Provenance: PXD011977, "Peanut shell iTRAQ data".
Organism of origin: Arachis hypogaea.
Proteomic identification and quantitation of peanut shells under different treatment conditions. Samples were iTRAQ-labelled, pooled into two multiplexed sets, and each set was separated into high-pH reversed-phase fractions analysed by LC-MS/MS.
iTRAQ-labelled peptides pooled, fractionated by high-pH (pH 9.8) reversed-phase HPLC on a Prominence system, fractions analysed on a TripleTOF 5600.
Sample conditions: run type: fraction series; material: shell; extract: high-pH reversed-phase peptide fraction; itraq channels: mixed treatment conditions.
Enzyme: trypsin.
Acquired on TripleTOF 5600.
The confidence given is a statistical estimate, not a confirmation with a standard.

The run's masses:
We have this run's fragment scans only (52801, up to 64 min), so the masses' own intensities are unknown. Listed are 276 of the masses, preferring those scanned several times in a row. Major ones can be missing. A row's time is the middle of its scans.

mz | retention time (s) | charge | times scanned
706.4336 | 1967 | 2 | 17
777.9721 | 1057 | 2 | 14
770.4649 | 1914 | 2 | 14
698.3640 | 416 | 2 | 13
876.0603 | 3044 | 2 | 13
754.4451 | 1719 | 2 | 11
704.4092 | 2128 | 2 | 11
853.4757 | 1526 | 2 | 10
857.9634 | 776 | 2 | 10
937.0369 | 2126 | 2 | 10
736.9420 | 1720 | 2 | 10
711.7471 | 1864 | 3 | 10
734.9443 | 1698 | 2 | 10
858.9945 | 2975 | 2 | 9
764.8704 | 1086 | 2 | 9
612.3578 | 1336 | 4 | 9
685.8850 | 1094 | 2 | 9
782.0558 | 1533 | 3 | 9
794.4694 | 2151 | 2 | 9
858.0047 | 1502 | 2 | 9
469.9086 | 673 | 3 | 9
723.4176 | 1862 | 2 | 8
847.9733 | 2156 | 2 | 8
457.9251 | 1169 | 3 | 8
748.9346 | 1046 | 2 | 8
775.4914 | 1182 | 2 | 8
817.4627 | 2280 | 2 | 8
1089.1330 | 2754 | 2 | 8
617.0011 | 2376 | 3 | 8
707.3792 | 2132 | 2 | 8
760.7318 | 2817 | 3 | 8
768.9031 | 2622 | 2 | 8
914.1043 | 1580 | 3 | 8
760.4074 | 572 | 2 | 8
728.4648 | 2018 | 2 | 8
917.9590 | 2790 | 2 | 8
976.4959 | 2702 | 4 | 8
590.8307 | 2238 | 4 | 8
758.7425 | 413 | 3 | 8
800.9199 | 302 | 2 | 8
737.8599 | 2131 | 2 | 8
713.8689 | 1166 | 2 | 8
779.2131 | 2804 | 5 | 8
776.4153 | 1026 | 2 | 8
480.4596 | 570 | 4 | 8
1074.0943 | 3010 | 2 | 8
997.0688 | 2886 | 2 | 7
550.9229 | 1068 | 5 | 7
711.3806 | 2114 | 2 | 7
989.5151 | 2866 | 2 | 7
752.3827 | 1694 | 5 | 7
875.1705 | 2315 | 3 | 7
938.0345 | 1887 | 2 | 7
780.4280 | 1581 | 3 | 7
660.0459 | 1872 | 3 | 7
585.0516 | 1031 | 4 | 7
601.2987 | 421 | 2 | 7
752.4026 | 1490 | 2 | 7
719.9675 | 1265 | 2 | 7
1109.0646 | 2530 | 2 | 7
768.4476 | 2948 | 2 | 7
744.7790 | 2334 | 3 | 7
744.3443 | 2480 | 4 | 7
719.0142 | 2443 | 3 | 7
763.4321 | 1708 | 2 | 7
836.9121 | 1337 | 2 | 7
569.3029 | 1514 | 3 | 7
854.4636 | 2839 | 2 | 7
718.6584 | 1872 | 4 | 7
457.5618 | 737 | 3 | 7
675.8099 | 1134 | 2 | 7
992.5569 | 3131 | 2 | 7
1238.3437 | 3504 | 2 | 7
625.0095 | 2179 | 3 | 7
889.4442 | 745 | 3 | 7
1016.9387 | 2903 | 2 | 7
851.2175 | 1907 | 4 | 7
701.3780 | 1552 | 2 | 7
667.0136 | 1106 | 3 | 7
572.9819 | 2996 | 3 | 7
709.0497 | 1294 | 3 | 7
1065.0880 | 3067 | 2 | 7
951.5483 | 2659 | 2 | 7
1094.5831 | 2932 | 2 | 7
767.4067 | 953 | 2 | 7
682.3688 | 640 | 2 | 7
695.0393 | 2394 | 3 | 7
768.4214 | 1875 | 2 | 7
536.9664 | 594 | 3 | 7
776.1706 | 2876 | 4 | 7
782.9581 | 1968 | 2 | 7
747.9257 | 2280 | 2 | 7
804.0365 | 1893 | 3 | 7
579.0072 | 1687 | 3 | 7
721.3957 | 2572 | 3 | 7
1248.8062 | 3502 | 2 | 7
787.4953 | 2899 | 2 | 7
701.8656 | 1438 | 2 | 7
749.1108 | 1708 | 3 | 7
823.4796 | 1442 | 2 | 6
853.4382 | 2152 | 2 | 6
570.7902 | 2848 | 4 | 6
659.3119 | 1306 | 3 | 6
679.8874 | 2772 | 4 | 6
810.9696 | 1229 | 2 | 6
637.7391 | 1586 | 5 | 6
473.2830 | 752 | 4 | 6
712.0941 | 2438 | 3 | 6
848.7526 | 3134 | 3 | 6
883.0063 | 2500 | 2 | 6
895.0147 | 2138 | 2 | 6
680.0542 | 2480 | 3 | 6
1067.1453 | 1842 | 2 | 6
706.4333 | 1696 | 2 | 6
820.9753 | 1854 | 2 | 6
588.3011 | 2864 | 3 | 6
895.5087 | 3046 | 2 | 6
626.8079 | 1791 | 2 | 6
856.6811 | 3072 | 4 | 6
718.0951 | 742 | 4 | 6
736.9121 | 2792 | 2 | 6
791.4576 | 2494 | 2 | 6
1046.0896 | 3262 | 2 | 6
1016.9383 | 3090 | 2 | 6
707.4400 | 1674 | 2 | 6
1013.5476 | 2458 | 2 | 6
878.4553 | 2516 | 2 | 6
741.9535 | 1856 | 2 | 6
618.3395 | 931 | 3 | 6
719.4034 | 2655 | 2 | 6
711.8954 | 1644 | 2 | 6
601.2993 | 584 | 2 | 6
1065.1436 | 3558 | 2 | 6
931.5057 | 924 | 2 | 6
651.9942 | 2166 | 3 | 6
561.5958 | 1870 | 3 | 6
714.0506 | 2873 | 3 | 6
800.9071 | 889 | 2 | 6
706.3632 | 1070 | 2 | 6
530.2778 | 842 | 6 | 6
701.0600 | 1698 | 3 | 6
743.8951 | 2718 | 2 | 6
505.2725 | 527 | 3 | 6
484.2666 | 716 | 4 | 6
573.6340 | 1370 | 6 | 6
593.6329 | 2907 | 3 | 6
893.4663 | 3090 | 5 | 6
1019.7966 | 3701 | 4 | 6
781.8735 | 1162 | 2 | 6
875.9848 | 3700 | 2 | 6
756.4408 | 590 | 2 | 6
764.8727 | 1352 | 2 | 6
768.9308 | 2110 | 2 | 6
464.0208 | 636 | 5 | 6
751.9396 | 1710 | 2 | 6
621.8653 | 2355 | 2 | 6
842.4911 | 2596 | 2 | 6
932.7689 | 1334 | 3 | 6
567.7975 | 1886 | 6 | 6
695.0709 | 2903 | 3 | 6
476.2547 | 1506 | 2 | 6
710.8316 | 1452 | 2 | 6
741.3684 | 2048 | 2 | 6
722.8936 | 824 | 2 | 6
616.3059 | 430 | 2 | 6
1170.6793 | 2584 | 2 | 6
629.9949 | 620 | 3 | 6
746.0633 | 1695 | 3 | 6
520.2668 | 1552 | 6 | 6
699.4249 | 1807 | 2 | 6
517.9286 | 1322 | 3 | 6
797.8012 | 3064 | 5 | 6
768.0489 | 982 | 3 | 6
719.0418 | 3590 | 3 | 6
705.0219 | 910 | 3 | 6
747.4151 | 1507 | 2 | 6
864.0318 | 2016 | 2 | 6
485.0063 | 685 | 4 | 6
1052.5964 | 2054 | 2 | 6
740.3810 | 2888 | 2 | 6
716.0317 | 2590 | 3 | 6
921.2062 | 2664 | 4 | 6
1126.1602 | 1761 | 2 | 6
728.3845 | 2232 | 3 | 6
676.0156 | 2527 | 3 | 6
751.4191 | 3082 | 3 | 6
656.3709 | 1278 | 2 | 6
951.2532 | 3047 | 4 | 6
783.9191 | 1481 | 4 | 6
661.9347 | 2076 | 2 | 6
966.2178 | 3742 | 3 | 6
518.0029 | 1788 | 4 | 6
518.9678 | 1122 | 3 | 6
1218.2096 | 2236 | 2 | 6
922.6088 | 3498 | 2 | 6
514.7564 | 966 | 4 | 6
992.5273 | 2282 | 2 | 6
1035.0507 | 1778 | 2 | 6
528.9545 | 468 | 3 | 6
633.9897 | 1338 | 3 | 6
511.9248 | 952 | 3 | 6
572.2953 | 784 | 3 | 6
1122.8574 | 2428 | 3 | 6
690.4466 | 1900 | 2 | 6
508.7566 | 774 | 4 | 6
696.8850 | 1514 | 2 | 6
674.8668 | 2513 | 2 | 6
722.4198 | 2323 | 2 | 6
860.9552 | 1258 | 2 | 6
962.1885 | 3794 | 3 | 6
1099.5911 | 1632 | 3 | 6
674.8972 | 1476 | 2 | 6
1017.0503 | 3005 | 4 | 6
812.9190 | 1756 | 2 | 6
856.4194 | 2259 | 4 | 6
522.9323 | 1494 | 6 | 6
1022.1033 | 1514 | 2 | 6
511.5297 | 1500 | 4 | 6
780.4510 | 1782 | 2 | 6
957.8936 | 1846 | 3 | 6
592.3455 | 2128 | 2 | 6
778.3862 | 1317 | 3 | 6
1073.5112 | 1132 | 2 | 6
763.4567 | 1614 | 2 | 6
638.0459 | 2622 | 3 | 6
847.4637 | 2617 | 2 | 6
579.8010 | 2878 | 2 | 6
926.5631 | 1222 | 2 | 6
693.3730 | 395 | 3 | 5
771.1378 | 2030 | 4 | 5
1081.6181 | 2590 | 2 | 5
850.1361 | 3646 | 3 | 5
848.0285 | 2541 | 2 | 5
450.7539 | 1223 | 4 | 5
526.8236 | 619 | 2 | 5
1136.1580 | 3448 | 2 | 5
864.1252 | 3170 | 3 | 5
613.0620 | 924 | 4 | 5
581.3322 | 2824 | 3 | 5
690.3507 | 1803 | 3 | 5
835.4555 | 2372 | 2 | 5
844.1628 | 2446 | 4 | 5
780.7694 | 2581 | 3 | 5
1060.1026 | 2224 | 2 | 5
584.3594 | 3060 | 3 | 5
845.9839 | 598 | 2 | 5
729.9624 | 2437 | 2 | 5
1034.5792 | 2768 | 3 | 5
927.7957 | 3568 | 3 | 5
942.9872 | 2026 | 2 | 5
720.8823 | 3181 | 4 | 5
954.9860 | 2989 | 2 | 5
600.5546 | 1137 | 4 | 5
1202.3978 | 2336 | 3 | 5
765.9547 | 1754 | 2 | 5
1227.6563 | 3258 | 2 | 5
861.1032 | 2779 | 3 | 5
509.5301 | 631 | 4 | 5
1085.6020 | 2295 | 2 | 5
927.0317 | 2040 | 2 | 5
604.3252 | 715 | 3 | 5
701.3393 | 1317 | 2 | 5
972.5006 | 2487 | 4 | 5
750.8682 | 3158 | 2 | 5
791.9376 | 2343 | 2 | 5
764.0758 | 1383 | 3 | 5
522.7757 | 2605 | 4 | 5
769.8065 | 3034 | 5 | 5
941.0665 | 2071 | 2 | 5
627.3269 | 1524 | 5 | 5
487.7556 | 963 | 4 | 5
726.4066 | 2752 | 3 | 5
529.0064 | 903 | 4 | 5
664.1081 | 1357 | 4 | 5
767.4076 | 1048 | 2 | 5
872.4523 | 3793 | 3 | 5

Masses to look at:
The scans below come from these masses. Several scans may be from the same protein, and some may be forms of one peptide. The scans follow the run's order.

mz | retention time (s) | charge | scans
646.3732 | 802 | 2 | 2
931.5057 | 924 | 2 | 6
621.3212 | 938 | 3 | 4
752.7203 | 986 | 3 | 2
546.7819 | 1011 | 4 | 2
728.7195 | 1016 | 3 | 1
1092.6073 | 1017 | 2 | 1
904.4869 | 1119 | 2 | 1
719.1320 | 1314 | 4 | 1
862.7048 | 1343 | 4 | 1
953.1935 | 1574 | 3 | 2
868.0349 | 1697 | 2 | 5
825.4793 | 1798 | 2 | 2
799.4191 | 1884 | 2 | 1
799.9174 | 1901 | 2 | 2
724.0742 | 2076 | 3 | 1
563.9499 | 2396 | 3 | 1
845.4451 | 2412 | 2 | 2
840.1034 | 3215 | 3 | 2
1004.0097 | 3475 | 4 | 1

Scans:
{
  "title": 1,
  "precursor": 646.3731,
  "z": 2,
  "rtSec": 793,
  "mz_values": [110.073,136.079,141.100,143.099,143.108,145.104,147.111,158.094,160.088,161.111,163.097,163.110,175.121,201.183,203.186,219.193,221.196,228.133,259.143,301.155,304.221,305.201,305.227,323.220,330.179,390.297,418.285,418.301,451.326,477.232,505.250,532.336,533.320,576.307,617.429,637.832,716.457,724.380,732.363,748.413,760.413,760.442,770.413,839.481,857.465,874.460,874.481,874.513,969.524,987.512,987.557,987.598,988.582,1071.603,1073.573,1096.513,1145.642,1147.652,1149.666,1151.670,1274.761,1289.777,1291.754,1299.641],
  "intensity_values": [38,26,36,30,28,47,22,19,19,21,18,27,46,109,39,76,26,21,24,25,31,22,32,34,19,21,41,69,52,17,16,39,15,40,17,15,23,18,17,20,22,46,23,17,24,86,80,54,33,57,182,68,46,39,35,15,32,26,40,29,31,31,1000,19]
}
Putative peptide: (itraq8)-LNIAAGTATR
How sure: good, 90%
Fragment matches: y9 (874.481) | b1 (418.301) | y8 (760.442) | y1 (175.121) | y6 (576.307) | b2 (532.336) | y9-NH3 (857.465) | y2-NH3 (259.143) | b4 (716.457) | a1 (390.297) | y1-NH3 (158.094) | y3-NH3 (330.179) | a3 (617.429)

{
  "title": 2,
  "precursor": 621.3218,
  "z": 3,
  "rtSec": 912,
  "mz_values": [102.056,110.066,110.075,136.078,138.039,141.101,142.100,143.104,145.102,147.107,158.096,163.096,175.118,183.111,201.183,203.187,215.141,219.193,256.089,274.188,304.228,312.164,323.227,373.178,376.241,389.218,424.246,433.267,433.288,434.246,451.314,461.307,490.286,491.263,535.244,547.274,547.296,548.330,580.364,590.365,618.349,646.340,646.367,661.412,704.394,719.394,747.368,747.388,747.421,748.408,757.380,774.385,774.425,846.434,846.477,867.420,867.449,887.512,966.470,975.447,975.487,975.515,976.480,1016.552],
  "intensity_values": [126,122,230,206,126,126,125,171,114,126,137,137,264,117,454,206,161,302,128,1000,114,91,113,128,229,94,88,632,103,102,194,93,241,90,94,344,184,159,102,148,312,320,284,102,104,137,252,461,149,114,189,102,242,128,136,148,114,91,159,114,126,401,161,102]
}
Putative peptide: (itraq8)-QGQEVELQVGTDVR
How sure: firm, 99%
Fragment matches: y2 (274.188) | b1 (433.267) | b4 (747.388) | b6 (975.515) | y5 (547.274) | y6 (646.340) | b3 (618.349) | y1 (175.118) | y7 (774.425) | b2 (490.286) | y7-NH3 (757.380) | a3 (590.365) | a4 (719.394) | b5 (846.477) | E immonium (102.056) | y9 (1016.552) | y3 (389.218) | y8 (887.512)

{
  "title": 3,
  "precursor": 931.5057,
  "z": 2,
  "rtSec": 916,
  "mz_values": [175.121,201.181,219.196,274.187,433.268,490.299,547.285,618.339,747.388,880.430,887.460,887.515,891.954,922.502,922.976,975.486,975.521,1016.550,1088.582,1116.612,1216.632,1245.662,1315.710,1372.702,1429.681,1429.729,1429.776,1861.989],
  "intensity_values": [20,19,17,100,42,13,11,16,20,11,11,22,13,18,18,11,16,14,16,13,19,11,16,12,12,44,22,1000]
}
The same neutral mass as scan 2, in a different charge state and at about the same time. Recurring here: scan 2's b1, b2, b4, b6, y1, y2, y5 and y9.
Putative peptide: (itraq8)-QGQEVELQVGTDVR
How sure: firm, 99%
Fragment matches: parent (1861.989) | y2 (274.187) | y13 (1429.729) | b1 (433.268) | y1 (175.121) | b4 (747.388) | b8 (1216.632) | parent-H2O^2 (922.502) | parent-NH3^2 (922.976) | b7 (1088.582) | b6 (975.521) | b9 (1315.710) | y9 (1016.550) | b2 (490.299) | y12 (1372.702) | y5 (547.285)

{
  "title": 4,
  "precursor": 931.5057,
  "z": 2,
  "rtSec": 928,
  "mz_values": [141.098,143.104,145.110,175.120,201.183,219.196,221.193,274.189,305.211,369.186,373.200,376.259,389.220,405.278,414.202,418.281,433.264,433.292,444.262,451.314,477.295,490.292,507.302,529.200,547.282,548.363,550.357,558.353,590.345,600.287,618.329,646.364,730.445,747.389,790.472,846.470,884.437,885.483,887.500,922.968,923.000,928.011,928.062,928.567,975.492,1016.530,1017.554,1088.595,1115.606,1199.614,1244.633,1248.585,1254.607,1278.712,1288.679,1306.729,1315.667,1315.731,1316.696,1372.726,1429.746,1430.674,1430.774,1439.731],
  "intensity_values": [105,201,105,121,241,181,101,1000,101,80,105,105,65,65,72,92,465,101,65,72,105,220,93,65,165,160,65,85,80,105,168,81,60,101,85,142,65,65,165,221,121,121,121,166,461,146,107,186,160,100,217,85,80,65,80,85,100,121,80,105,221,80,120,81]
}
The same precursor as scan 3 and at about the same time. The peaks in common include scan 3's b4, b7, b9, y1, y2, y5, y9 and y13.
Putative peptide: (itraq8)-QGQEVELQVGTDVR
How sure: firm, 99%
Fragment matches: y2 (274.189) | b1 (433.264) | b6 (975.492) | y13 (1429.746) | b2 (490.292) | y11 (1244.633) | b7 (1088.595) | y5 (547.282) | y8 (887.500) | y10 (1115.606) | y9 (1016.530) | b5 (846.470) | y1 (175.120) | parent-NH3^2 (923.000) | b9 (1315.731) | b10 (1372.726) | whole tag (305.211) | b4 (747.389) | b8-NH3 (1199.614) | y6 (646.364) | a3 (590.345) | int GQEV (414.202) | y3 (389.220) | a1 (405.278)

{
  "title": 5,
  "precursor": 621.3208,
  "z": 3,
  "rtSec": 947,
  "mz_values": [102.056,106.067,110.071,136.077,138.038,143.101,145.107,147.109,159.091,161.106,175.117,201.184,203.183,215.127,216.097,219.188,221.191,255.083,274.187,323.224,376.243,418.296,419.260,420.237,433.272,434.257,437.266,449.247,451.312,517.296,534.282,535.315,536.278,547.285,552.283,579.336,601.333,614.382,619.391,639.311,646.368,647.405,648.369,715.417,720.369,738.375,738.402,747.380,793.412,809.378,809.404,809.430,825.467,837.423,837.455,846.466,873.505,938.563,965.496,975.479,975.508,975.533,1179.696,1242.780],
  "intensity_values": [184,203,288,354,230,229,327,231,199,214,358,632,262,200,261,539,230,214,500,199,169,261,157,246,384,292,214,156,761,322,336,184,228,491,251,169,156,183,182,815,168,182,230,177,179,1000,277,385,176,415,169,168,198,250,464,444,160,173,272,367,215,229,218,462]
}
The same precursor as scan 2. Shared peaks include scan 2's b1, b5, b6, y1, y2 and y5.
Putative peptide: (itraq8)-QGQEVELQVGTDVR
How sure: firm, 99%
Fragment matches: y2 (274.187) | y5 (547.285) | b5 (846.466) | b1 (433.272) | y1 (175.117) | b6 (975.508) | E immonium (102.056) | b3-NH3 (601.333)

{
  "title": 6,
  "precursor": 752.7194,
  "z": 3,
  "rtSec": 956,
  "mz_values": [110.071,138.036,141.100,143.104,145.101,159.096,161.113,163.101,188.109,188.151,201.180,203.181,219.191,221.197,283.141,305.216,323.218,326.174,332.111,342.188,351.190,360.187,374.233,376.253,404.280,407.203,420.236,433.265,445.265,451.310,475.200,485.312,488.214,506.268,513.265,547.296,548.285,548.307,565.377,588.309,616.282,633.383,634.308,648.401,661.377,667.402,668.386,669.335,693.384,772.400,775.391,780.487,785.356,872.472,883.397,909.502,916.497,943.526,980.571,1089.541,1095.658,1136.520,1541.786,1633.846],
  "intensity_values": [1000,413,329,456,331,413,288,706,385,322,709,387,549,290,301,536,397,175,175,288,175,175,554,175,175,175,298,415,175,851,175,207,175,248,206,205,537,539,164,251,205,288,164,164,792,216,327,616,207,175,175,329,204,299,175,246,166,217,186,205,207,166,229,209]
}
Putative peptide: (itraq8)-QDLPNAMSVSEITDK(itraq8)
How sure: firm, 99%
Fragment matches: y1 (451.310) | b3 (661.377) | b2 (548.307) | b1 (433.265) | y4 (780.487) | b5 (872.472) | a3 (633.383) | y5 (909.502) | b6 (943.526) | y3 (667.402)

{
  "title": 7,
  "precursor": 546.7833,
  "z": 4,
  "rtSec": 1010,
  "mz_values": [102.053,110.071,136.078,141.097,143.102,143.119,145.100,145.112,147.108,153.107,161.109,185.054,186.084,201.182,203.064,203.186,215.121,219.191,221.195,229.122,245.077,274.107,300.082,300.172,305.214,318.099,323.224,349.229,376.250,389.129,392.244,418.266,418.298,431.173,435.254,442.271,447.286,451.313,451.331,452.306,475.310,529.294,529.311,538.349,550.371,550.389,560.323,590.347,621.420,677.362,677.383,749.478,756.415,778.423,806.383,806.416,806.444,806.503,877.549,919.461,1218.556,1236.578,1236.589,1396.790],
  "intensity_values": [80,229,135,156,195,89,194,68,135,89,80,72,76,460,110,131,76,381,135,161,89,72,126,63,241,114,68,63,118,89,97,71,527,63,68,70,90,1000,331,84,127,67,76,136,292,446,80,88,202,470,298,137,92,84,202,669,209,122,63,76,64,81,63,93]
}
Putative peptide: (itraq8)-LGSDELDSDAAGGAAVK(itraq8)
How sure: firm, 99%
Fragment matches: y1 (451.313) | b5 (806.416) | b1 (418.298) | y2 (550.389) | b4 (677.383) | whole tag (305.214) | y3 (621.420) | y5 (749.478) | b2 (475.310) | y6 (806.503) | int GSDE (389.129) | a5 (778.423) | b9-H2O (1218.556) | b9 (1236.589) | y7 (877.549)

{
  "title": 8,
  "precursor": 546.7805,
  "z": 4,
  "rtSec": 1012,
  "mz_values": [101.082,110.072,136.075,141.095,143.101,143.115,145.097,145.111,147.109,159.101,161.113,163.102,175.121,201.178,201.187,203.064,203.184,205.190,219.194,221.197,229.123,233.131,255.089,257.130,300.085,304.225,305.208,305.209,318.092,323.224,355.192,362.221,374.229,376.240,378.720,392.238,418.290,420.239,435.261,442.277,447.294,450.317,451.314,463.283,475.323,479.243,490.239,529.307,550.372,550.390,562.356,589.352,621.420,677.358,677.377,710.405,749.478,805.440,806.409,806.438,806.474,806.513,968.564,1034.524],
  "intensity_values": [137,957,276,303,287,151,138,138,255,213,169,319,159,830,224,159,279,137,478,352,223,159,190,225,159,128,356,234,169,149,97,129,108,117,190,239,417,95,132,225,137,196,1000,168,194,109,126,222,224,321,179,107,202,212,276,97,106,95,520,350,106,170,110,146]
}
The same precursor as scan 7 and at about the same time. The peaks in common include that scan's b1, b4, b5, y1, y2, y3, y5 and y6.
Putative peptide: (itraq8)-LGSDELDSDAAGGAAVK(itraq8)
How sure: firm, 99%
Fragment matches: y1 (451.314) | b5 (806.409) | b1 (418.290) | y2 (550.390) | b4 (677.377) | whole tag (305.209) | y3 (621.420) | b2 (475.323) | b3 (562.356) | y6 (806.513) | int DSD (318.092) | b7 (1034.524) | y5 (749.478)

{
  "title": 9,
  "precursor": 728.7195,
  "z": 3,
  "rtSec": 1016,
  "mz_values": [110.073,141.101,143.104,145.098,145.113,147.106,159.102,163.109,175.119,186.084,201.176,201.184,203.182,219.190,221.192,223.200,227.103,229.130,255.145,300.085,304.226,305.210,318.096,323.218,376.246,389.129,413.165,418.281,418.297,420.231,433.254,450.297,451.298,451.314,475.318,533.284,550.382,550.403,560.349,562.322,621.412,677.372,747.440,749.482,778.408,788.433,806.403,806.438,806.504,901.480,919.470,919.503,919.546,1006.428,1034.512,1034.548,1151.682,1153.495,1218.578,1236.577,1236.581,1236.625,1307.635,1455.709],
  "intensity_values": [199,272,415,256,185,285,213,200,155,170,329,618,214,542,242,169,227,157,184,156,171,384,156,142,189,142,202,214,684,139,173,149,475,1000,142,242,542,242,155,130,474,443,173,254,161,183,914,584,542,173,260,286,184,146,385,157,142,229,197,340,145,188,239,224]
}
Same neutral mass as scan 7, in a different charge state and at about the same time. Shared peaks include scan 7's b2, b4, b9, y1, y2, y3, y5 and y6.
Putative peptide: (itraq8)-LGSDELDSDAAGGAAVK(itraq8)
How sure: firm, 99%
Fragment matches: y1 (451.314) | b1 (418.297) | y2 (550.382) | y6 (806.504) | y3 (621.412) | b4 (677.372) | whole tag (305.210) | b6 (919.503) | y5 (749.482) | b10 (1307.635) | b9-H2O (1218.578) | b6-H2O (901.480) | b7 (1034.548) | int DSD-H2O (300.085) | int DSD (318.096) | b9 (1236.581) | int GSDE (389.129) | b2 (475.318)

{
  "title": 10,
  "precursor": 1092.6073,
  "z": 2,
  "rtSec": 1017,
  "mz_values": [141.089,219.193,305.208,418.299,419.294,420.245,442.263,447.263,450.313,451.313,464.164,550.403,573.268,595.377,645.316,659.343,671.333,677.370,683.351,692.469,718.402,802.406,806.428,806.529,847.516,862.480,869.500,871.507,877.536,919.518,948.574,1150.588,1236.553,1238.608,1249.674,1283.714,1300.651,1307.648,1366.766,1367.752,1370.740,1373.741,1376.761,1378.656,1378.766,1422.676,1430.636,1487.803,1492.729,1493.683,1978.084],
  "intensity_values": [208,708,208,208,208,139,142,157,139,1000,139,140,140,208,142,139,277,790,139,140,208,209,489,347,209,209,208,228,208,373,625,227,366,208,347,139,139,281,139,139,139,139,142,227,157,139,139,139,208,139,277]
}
Same neutral mass as scan 9, in a different charge state and at about the same time. The peaks in common include scan 9's b1, b4, b6, b10 and y1.
Putative peptide: (itraq8)-LGSDELDSDAAGGAAVK(itraq8)
How sure: firm, 99%
Fragment matches: y1 (451.313) | b4 (677.370) | y8 (948.574) | b5 (806.428) | b6 (919.518) | b10 (1307.648) | b11 (1378.656) | b1 (418.299) | y7 (877.536) | b13 (1492.729) | y12 (1378.766) | y4 (692.469)

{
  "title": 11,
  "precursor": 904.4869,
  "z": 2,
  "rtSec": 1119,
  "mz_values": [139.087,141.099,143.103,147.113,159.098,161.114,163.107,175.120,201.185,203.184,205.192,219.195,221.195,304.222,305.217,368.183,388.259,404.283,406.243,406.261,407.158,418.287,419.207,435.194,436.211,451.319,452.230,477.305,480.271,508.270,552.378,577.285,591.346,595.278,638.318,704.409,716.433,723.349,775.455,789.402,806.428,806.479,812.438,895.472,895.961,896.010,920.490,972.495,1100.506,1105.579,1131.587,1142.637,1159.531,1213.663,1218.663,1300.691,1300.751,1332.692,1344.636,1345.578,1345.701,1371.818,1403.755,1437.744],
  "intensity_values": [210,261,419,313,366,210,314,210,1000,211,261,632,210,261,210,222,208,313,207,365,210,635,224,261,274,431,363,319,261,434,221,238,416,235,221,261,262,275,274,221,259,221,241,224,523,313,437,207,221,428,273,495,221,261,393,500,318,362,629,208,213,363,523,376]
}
Putative peptide: LAWHSAGTFDVATK(itraq8)
How sure: firm, 99%
Fragment matches: parent-NH3^2 (895.961) | y10 (1300.691) | y8 (1142.637) | b4 (508.270) | y1 (451.319) | y11 (1437.744) | b7 (723.349) | a4 (480.271) | y9 (1213.663) | y12^2 (812.438) | b5-H2O (577.285) | parent-H2O^2 (895.472)

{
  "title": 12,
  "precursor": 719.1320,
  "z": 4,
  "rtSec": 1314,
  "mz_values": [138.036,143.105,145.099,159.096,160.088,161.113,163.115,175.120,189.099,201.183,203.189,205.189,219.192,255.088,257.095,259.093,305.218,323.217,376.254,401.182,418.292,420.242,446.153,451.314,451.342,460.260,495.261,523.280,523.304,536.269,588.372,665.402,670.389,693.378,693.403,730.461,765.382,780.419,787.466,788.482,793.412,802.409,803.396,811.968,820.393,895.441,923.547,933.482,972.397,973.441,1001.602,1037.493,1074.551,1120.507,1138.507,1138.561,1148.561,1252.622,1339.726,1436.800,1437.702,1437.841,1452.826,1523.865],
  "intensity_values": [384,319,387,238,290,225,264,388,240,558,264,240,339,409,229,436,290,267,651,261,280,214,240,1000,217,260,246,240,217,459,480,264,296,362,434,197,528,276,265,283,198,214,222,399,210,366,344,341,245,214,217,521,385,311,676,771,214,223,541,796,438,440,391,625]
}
Putative peptide: (itraq8)-AM(ox)GLSDQDIVALSGGHTLGAAHK(itraq8)
How sure: firm, 99%
Fragment matches: y1 (451.314) | b1 (376.254) | y13 (1523.865) | y11 (1339.726) | y2 (588.372) | b4 (693.403) | y14^2 (811.968) | y12 (1452.826) | b6 (895.441) | b8-H2O (1120.507) | b5 (780.419) | y5 (787.466) | int SDQD (446.153) | b2 (523.280) | y7 (1001.602) | y4 (730.461)

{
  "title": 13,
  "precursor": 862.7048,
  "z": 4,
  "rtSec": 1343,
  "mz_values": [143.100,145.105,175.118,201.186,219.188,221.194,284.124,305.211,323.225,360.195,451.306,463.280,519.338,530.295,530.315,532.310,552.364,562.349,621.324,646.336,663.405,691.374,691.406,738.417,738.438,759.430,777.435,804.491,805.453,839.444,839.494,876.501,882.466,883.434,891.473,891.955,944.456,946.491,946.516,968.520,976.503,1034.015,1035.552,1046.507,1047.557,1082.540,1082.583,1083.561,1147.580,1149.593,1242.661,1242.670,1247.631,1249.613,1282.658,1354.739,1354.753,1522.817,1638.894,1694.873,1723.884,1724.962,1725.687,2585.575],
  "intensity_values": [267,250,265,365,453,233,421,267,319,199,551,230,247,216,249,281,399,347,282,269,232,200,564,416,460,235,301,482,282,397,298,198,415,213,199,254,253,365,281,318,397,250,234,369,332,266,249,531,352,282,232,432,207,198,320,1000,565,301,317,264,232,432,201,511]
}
Putative peptide: (itraq8)-K(itraq8)MEEDLPADGSVADVSLNETGETK(itraq8)
How sure: firm, 99%
Fragment matches: b6 (1354.753) | b15^2 (1083.561) | y4 (738.438) | int PAD (284.124) | b11-H2O^2 (882.466) | y2 (552.364) | b10-NH3^2 (839.444) | b13^2 (976.503) | y9 (1282.658) | y6 (968.520) | b8 (1522.817) | y5 (839.494) | whole tag (305.211) | b10 (1694.873) | b14^2 (1034.015) | y7 (1082.583) | y3-H2O (663.405) | y10^2 (691.374) | b11^2 (891.473)

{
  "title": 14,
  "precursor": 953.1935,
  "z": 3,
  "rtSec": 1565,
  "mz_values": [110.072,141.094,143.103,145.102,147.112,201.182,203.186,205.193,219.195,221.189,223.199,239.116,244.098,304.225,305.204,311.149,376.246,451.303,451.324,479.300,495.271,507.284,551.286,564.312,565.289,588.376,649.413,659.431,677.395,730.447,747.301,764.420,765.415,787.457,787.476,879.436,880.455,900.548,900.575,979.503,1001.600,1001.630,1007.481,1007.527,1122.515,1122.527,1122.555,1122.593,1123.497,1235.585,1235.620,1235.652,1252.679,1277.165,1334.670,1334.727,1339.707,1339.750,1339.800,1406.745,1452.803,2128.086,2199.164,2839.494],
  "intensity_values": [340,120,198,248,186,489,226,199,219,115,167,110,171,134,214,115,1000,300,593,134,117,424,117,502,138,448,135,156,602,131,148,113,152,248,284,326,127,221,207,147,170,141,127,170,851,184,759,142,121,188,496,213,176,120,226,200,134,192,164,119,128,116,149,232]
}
Compared with scan 12, this peptide measures about 15.94 Da lighter. Recurring here: that scan's b1, y1, y2, y4, y5, y7, y11 and y12.
Putative peptide: (itraq8)-AMGLSDQDIVALSGGHTLGAAHK(itraq8)
How sure: firm, 99%
Fragment matches: b1 (376.246) | b4 (677.395) | y1 (451.324) | b3 (564.312) | b9 (1235.620) | y2 (588.376) | b2 (507.284) | H immonium (110.072) | y5 (787.476) | b10 (1334.670) | y6 (900.548) | y11 (1339.750) | b8 (1122.527) | y7 (1001.600) | b7 (1007.527) | y20^3 (765.415) | b20 (2199.164) | b17^2 (979.503) | a2 (479.300) | y4 (730.447) | y12 (1452.803) | b19 (2128.086) | b5 (764.420)

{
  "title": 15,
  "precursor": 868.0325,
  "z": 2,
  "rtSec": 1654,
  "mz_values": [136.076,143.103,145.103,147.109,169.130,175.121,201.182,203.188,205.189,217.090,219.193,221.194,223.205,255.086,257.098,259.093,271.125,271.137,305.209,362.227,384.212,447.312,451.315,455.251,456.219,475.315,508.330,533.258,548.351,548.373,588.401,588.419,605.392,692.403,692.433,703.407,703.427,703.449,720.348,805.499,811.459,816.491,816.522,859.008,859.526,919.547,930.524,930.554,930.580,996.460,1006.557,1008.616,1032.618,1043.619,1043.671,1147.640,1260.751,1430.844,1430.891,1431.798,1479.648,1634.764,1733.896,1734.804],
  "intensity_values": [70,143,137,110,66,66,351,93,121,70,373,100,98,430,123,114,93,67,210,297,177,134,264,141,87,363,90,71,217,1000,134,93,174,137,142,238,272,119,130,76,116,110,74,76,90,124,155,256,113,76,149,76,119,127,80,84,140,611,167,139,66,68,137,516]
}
Putative peptide: (itraq8)-GLIDLNISGPK(itraq8)
How sure: firm, 99%
Fragment matches: y2 (548.373) | b2 (475.315) | b4 (703.427) | y1 (451.315) | b6 (930.554) | whole tag (305.209) | y3 (605.392) | y4 (692.433) | y9 (1260.751) | b3 (588.401) | y6 (919.547) | y7 (1032.618) | parent-NH3^2 (859.526) | y8 (1147.640) | y5 (805.499) | b5 (816.522)

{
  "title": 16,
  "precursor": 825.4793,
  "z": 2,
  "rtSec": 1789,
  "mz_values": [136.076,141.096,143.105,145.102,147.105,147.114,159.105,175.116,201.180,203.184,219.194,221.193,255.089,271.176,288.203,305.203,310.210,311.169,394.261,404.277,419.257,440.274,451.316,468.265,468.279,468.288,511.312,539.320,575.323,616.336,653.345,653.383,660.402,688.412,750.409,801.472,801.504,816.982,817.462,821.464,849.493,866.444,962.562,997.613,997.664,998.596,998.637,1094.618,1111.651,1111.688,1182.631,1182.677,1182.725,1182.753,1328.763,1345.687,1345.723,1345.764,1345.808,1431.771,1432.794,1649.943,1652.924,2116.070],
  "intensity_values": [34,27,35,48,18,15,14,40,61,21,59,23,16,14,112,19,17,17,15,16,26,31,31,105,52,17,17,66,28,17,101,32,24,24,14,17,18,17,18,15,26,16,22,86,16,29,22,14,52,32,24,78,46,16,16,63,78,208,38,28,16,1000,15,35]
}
Putative peptide: (itraq8)-YANPVLLSAEIR
How sure: firm, 99%
Fragment matches: y2 (288.203) | b3 (653.345) | y9 (997.613) | b10-NH3 (1345.723) | y11 (1182.677) | b2 (539.320) | y10 (1111.651) | b1 (468.279) | y1 (175.116) | Y immonium (136.076) | a1 (440.274) | y5 (575.323) | b5 (849.493) | y6 (688.412) | b6 (962.562) | y7 (801.472) | parent-NH3^2 (816.982) | a2 (511.312) | y2-NH3 (271.176) | b4 (750.409) | y10-NH3 (1094.618)

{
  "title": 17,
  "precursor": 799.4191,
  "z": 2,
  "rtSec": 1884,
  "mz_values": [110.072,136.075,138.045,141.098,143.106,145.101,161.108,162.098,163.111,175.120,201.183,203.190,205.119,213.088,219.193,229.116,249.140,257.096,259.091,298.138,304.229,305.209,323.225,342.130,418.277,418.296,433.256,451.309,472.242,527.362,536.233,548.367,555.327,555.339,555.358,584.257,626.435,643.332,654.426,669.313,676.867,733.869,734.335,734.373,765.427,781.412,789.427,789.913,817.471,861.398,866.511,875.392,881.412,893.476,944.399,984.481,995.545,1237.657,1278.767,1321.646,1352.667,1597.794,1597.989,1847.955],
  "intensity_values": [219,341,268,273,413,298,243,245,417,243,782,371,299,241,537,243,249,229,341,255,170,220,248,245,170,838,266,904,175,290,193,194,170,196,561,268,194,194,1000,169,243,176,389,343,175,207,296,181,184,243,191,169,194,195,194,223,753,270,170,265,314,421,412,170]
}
Putative peptide: (itraq8)-LHVPDEIEDNL
How sure: firm, 99%
Fragment matches: b3 (654.426) | b1 (418.296) | b6 (995.545) | b2 (555.358) | a2 (527.362) | b8 (1237.657) | int PDEIE (584.257) | int PDE (342.130) | y2-NH3 (229.116) | b9^2 (676.867) | H immonium (110.072) | a3 (626.435) | b5 (866.511) | b10^2 (733.869)

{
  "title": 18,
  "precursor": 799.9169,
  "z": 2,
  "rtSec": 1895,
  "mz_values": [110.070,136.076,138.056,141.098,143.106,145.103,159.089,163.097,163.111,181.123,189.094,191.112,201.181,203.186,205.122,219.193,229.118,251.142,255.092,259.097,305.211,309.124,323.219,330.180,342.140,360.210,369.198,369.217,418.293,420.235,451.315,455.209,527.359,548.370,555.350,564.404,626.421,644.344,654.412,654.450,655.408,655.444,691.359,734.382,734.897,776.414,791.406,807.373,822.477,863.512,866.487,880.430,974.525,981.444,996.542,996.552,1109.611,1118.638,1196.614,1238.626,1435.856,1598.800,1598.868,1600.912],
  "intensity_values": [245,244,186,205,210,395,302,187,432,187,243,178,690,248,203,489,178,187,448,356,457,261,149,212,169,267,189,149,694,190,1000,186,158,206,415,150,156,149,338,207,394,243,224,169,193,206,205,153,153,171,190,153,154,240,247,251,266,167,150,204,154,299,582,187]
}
Putative peptide: unidentified

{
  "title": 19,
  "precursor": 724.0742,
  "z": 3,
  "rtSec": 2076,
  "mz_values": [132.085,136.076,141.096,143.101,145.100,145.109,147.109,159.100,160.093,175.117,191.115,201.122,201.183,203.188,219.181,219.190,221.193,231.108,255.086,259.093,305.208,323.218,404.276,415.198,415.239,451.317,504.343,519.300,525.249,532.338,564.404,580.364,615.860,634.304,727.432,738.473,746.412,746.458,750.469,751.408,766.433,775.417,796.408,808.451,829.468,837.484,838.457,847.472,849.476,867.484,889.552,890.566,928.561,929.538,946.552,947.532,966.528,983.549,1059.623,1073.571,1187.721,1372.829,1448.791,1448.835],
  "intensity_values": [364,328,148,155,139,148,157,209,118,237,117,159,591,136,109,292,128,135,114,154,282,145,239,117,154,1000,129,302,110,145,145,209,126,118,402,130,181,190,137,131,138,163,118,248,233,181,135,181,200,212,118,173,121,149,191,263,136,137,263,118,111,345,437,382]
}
Putative peptide: (itraq8)-VDLNTVIQQQFEK(itraq8)
How sure: firm, 99%
Fragment matches: y1 (451.317) | y3 (727.432) | b2 (519.300) | b7 (1059.623) | b1 (404.276) | b5-H2O (829.468) | y2 (580.364) | b6 (946.552) | y4-H2O (837.484) | b5 (847.472) | b6-NH3 (929.538) | y5 (983.549) | y5-NH3 (966.528) | y4-NH3 (838.457)

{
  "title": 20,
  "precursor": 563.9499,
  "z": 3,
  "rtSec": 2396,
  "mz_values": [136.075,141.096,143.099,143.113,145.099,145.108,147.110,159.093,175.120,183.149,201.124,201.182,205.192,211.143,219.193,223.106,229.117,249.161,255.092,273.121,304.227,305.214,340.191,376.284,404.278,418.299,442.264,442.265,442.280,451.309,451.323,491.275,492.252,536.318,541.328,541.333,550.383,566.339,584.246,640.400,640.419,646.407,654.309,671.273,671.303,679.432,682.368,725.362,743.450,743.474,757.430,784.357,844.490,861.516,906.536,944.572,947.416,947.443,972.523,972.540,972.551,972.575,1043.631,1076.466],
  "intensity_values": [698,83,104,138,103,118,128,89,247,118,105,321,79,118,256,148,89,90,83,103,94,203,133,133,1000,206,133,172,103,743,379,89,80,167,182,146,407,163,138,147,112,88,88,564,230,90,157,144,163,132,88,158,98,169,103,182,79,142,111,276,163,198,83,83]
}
Putative peptide: (itraq8)-VPLEYISYMDR
How sure: firm, 99%
Fragment matches: b1 (404.278) | Y immonium (136.075) | y5 (671.273) | y1 (175.120) | b4 (743.450) | y6 (784.357) | y4 (584.246) | a1 (376.284) | y2-NH3 (273.121) | b5 (906.536) | y8 (1076.466) | y7 (947.416)

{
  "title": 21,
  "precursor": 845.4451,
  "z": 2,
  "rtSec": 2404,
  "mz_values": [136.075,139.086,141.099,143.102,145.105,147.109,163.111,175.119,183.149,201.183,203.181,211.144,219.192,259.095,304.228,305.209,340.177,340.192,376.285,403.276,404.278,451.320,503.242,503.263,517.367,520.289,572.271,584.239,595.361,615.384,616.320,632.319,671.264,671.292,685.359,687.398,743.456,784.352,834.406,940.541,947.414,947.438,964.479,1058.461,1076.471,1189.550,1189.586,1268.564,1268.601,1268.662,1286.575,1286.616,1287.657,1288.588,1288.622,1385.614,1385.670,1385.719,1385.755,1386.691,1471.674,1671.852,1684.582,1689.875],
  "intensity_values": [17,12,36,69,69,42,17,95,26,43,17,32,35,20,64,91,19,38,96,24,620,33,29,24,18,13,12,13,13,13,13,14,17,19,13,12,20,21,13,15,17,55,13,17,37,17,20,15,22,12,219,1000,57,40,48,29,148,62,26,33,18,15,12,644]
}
Same neutral mass as scan 20, at another charge and at about the same time. Recurring here: scan 20's b1, b4, y1, y4, y6, y7 and y8.
Putative peptide: (itraq8)-VPLEYISYMDR
How sure: firm, 99%
Fragment matches: y10 (1286.616) | parent (1689.875) | b1 (404.278) | a1 (376.285) | y1 (175.119) | whole tag (305.209) | y7 (947.438) | y8 (1076.471) | int PL (211.144) | int PL-CO (183.149) | y10-H2O (1268.601) | y6 (784.352) | b4 (743.456) | y5 (671.292) | y9 (1189.550) | y8-H2O (1058.461) | Y immonium (136.075) | y4 (584.239)

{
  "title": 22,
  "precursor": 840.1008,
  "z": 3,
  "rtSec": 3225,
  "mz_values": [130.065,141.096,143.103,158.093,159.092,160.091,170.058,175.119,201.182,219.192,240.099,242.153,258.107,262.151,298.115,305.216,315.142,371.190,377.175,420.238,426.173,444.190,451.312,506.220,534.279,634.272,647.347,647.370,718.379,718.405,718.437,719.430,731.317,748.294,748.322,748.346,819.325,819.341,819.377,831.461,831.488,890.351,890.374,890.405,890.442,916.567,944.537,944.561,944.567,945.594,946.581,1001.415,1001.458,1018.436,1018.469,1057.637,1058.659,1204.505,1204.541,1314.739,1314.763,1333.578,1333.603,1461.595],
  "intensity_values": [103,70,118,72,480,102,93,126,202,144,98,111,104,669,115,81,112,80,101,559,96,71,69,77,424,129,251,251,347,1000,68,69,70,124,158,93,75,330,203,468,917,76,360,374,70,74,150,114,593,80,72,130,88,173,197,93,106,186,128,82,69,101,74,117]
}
Putative peptide: (itraq8)-N(deam)NLALLLQEWQAANQEDSR
How sure: good, 95%
Fragment matches: b4 (718.405) | b5 (831.488) | y2 (262.151) | b6 (944.567) | b1 (420.238) | W immonium (159.092) | b2 (534.279) | y8 (890.405) | b3 (647.370) | y9 (1018.469) | y6 (748.322) | y9-NH3 (1001.415) | y5 (634.272) | y10 (1204.541) | y1 (175.119) | int QE (258.107) | y3 (377.175) | y11 (1333.578) | int QE-H2O (240.099) | b7 (1057.637) | whole tag (305.216) | int LQE (371.190) | y4 (506.220) | y1-NH3 (158.093) | int QEW (444.190) | y12^2 (731.317) | b9 (1314.763)

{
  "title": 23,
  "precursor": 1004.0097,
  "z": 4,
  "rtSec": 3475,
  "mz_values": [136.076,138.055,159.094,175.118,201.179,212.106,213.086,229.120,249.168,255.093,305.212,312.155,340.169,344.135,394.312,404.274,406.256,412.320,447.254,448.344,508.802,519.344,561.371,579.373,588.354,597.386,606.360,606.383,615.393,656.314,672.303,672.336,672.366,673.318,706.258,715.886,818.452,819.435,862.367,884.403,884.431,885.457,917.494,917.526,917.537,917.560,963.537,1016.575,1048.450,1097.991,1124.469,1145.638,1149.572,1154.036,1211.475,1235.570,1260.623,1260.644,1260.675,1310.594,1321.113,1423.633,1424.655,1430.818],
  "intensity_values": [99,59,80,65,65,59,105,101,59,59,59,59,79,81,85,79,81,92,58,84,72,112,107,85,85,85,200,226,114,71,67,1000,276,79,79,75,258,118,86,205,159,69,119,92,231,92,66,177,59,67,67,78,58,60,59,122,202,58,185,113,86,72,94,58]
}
Putative peptide: (itraq8)-TLSPDVVEDLGIYIVSFDRPGYGESDPDPNQTGR
How sure: good, 90%
Fragment matches: y6 (672.336) | b5 (818.452) | b3 (606.383) | b9 (1260.675) | b7 (1016.575) | y8 (884.431) | y22^2 (1235.570) | b2 (519.344) | Y immonium (136.076) | b6 (917.526) | b3-H2O (588.354) | b1 (406.256) | b8 (1145.638) | y1 (175.118) | y21^2 (1154.036) | whole tag (305.212) | int PDV (312.155)

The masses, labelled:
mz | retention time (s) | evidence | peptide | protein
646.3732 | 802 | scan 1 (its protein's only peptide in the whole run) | (itraq8)-LNIAAGTATR | urease (A0A445B9Q6) (rests on one peptide)
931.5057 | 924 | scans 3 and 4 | (itraq8)-QGQEVELQVGTDVR | Pro-apoptotic serine protease NMA111 (A0A444ZVZ5)
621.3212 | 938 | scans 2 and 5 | (itraq8)-QGQEVELQVGTDVR | Pro-apoptotic serine protease NMA111 (A0A444ZVZ5)
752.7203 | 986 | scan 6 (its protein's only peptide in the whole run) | (itraq8)-QDLPNAMSVSEITDK(itraq8) | ADP-ribosylation factor (A0A445ETS2) (rests on one peptide)
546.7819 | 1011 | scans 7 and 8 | (itraq8)-LGSDELDSDAAGGAAVK(itraq8) | Pro-apoptotic serine protease NMA111 (A0A444ZVZ5)
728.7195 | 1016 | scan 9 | (itraq8)-LGSDELDSDAAGGAAVK(itraq8) | Pro-apoptotic serine protease NMA111 (A0A444ZVZ5)
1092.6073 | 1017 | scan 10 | (itraq8)-LGSDELDSDAAGGAAVK(itraq8) | Pro-apoptotic serine protease NMA111 (A0A444ZVZ5)
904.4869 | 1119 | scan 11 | LAWHSAGTFDVATK(itraq8) | L-ascorbate peroxidase (A0A445E4E5)
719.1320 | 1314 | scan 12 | (itraq8)-AM(ox)GLSDQDIVALSGGHTLGAAHK(itraq8) | L-ascorbate peroxidase (A0A445E4E5)
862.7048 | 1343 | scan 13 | (itraq8)-K(itraq8)MEEDLPADGSVADVSLNETGETK(itraq8) | Pro-apoptotic serine protease NMA111 (A0A444ZVZ5)
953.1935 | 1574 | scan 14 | (itraq8)-AMGLSDQDIVALSGGHTLGAAHK(itraq8) | L-ascorbate peroxidase (A0A445E4E5)
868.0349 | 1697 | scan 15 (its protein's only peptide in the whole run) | (itraq8)-GLIDLNISGPK(itraq8) | ENTH domain-containing protein (A0A444YVZ3) (rests on one peptide)
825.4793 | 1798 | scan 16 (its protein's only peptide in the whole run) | (itraq8)-YANPVLLSAEIR | Uncharacterized protein (A0A445BQ62) (rests on one peptide)
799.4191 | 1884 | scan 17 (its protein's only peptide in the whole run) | (itraq8)-LHVPDEIEDNL | Uncharacterized protein (A0A445DAX8) (rests on one peptide)
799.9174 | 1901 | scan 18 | unassigned | -
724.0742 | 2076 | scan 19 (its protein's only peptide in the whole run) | (itraq8)-VDLNTVIQQQFEK(itraq8) | AAA+ ATPase domain-containing protein (A0A445EF67) (rests on one peptide)
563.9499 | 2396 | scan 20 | (itraq8)-VPLEYISYMDR | Pro-apoptotic serine protease NMA111 (A0A444ZVZ5)
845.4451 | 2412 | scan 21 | (itraq8)-VPLEYISYMDR | Pro-apoptotic serine protease NMA111 (A0A444ZVZ5)
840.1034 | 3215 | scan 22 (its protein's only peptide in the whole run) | (itraq8)-N(deam)NLALLLQEWQAANQEDSR | GH18 domain-containing protein (A0A445AVP4) (rests on one peptide)
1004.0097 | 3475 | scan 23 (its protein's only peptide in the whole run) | (itraq8)-TLSPDVVEDLGIYIVSFDRPGYGESDPDPNQTGR | AB hydrolase-1 domain-containing protein (A0A445CQG9) (rests on one peptide)

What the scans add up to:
- Scans 2, 3, 4, 5, 7, 8, 9, 10, 13, 20 and 21: 4 peptides of Pro-apoptotic serine protease NMA111 (Ahy_B03g063014, A0A444ZVZ5). These scans cover residues 9-25, 458-468, 574-597 and 965-978 of its 1113 residues.
- Scans 11, 12 and 14: 2 peptides of L-ascorbate peroxidase (Ahy_A03g016822, A0A445E4E5). These scans cover residues 39-52 and 148-170 of its 357 residues.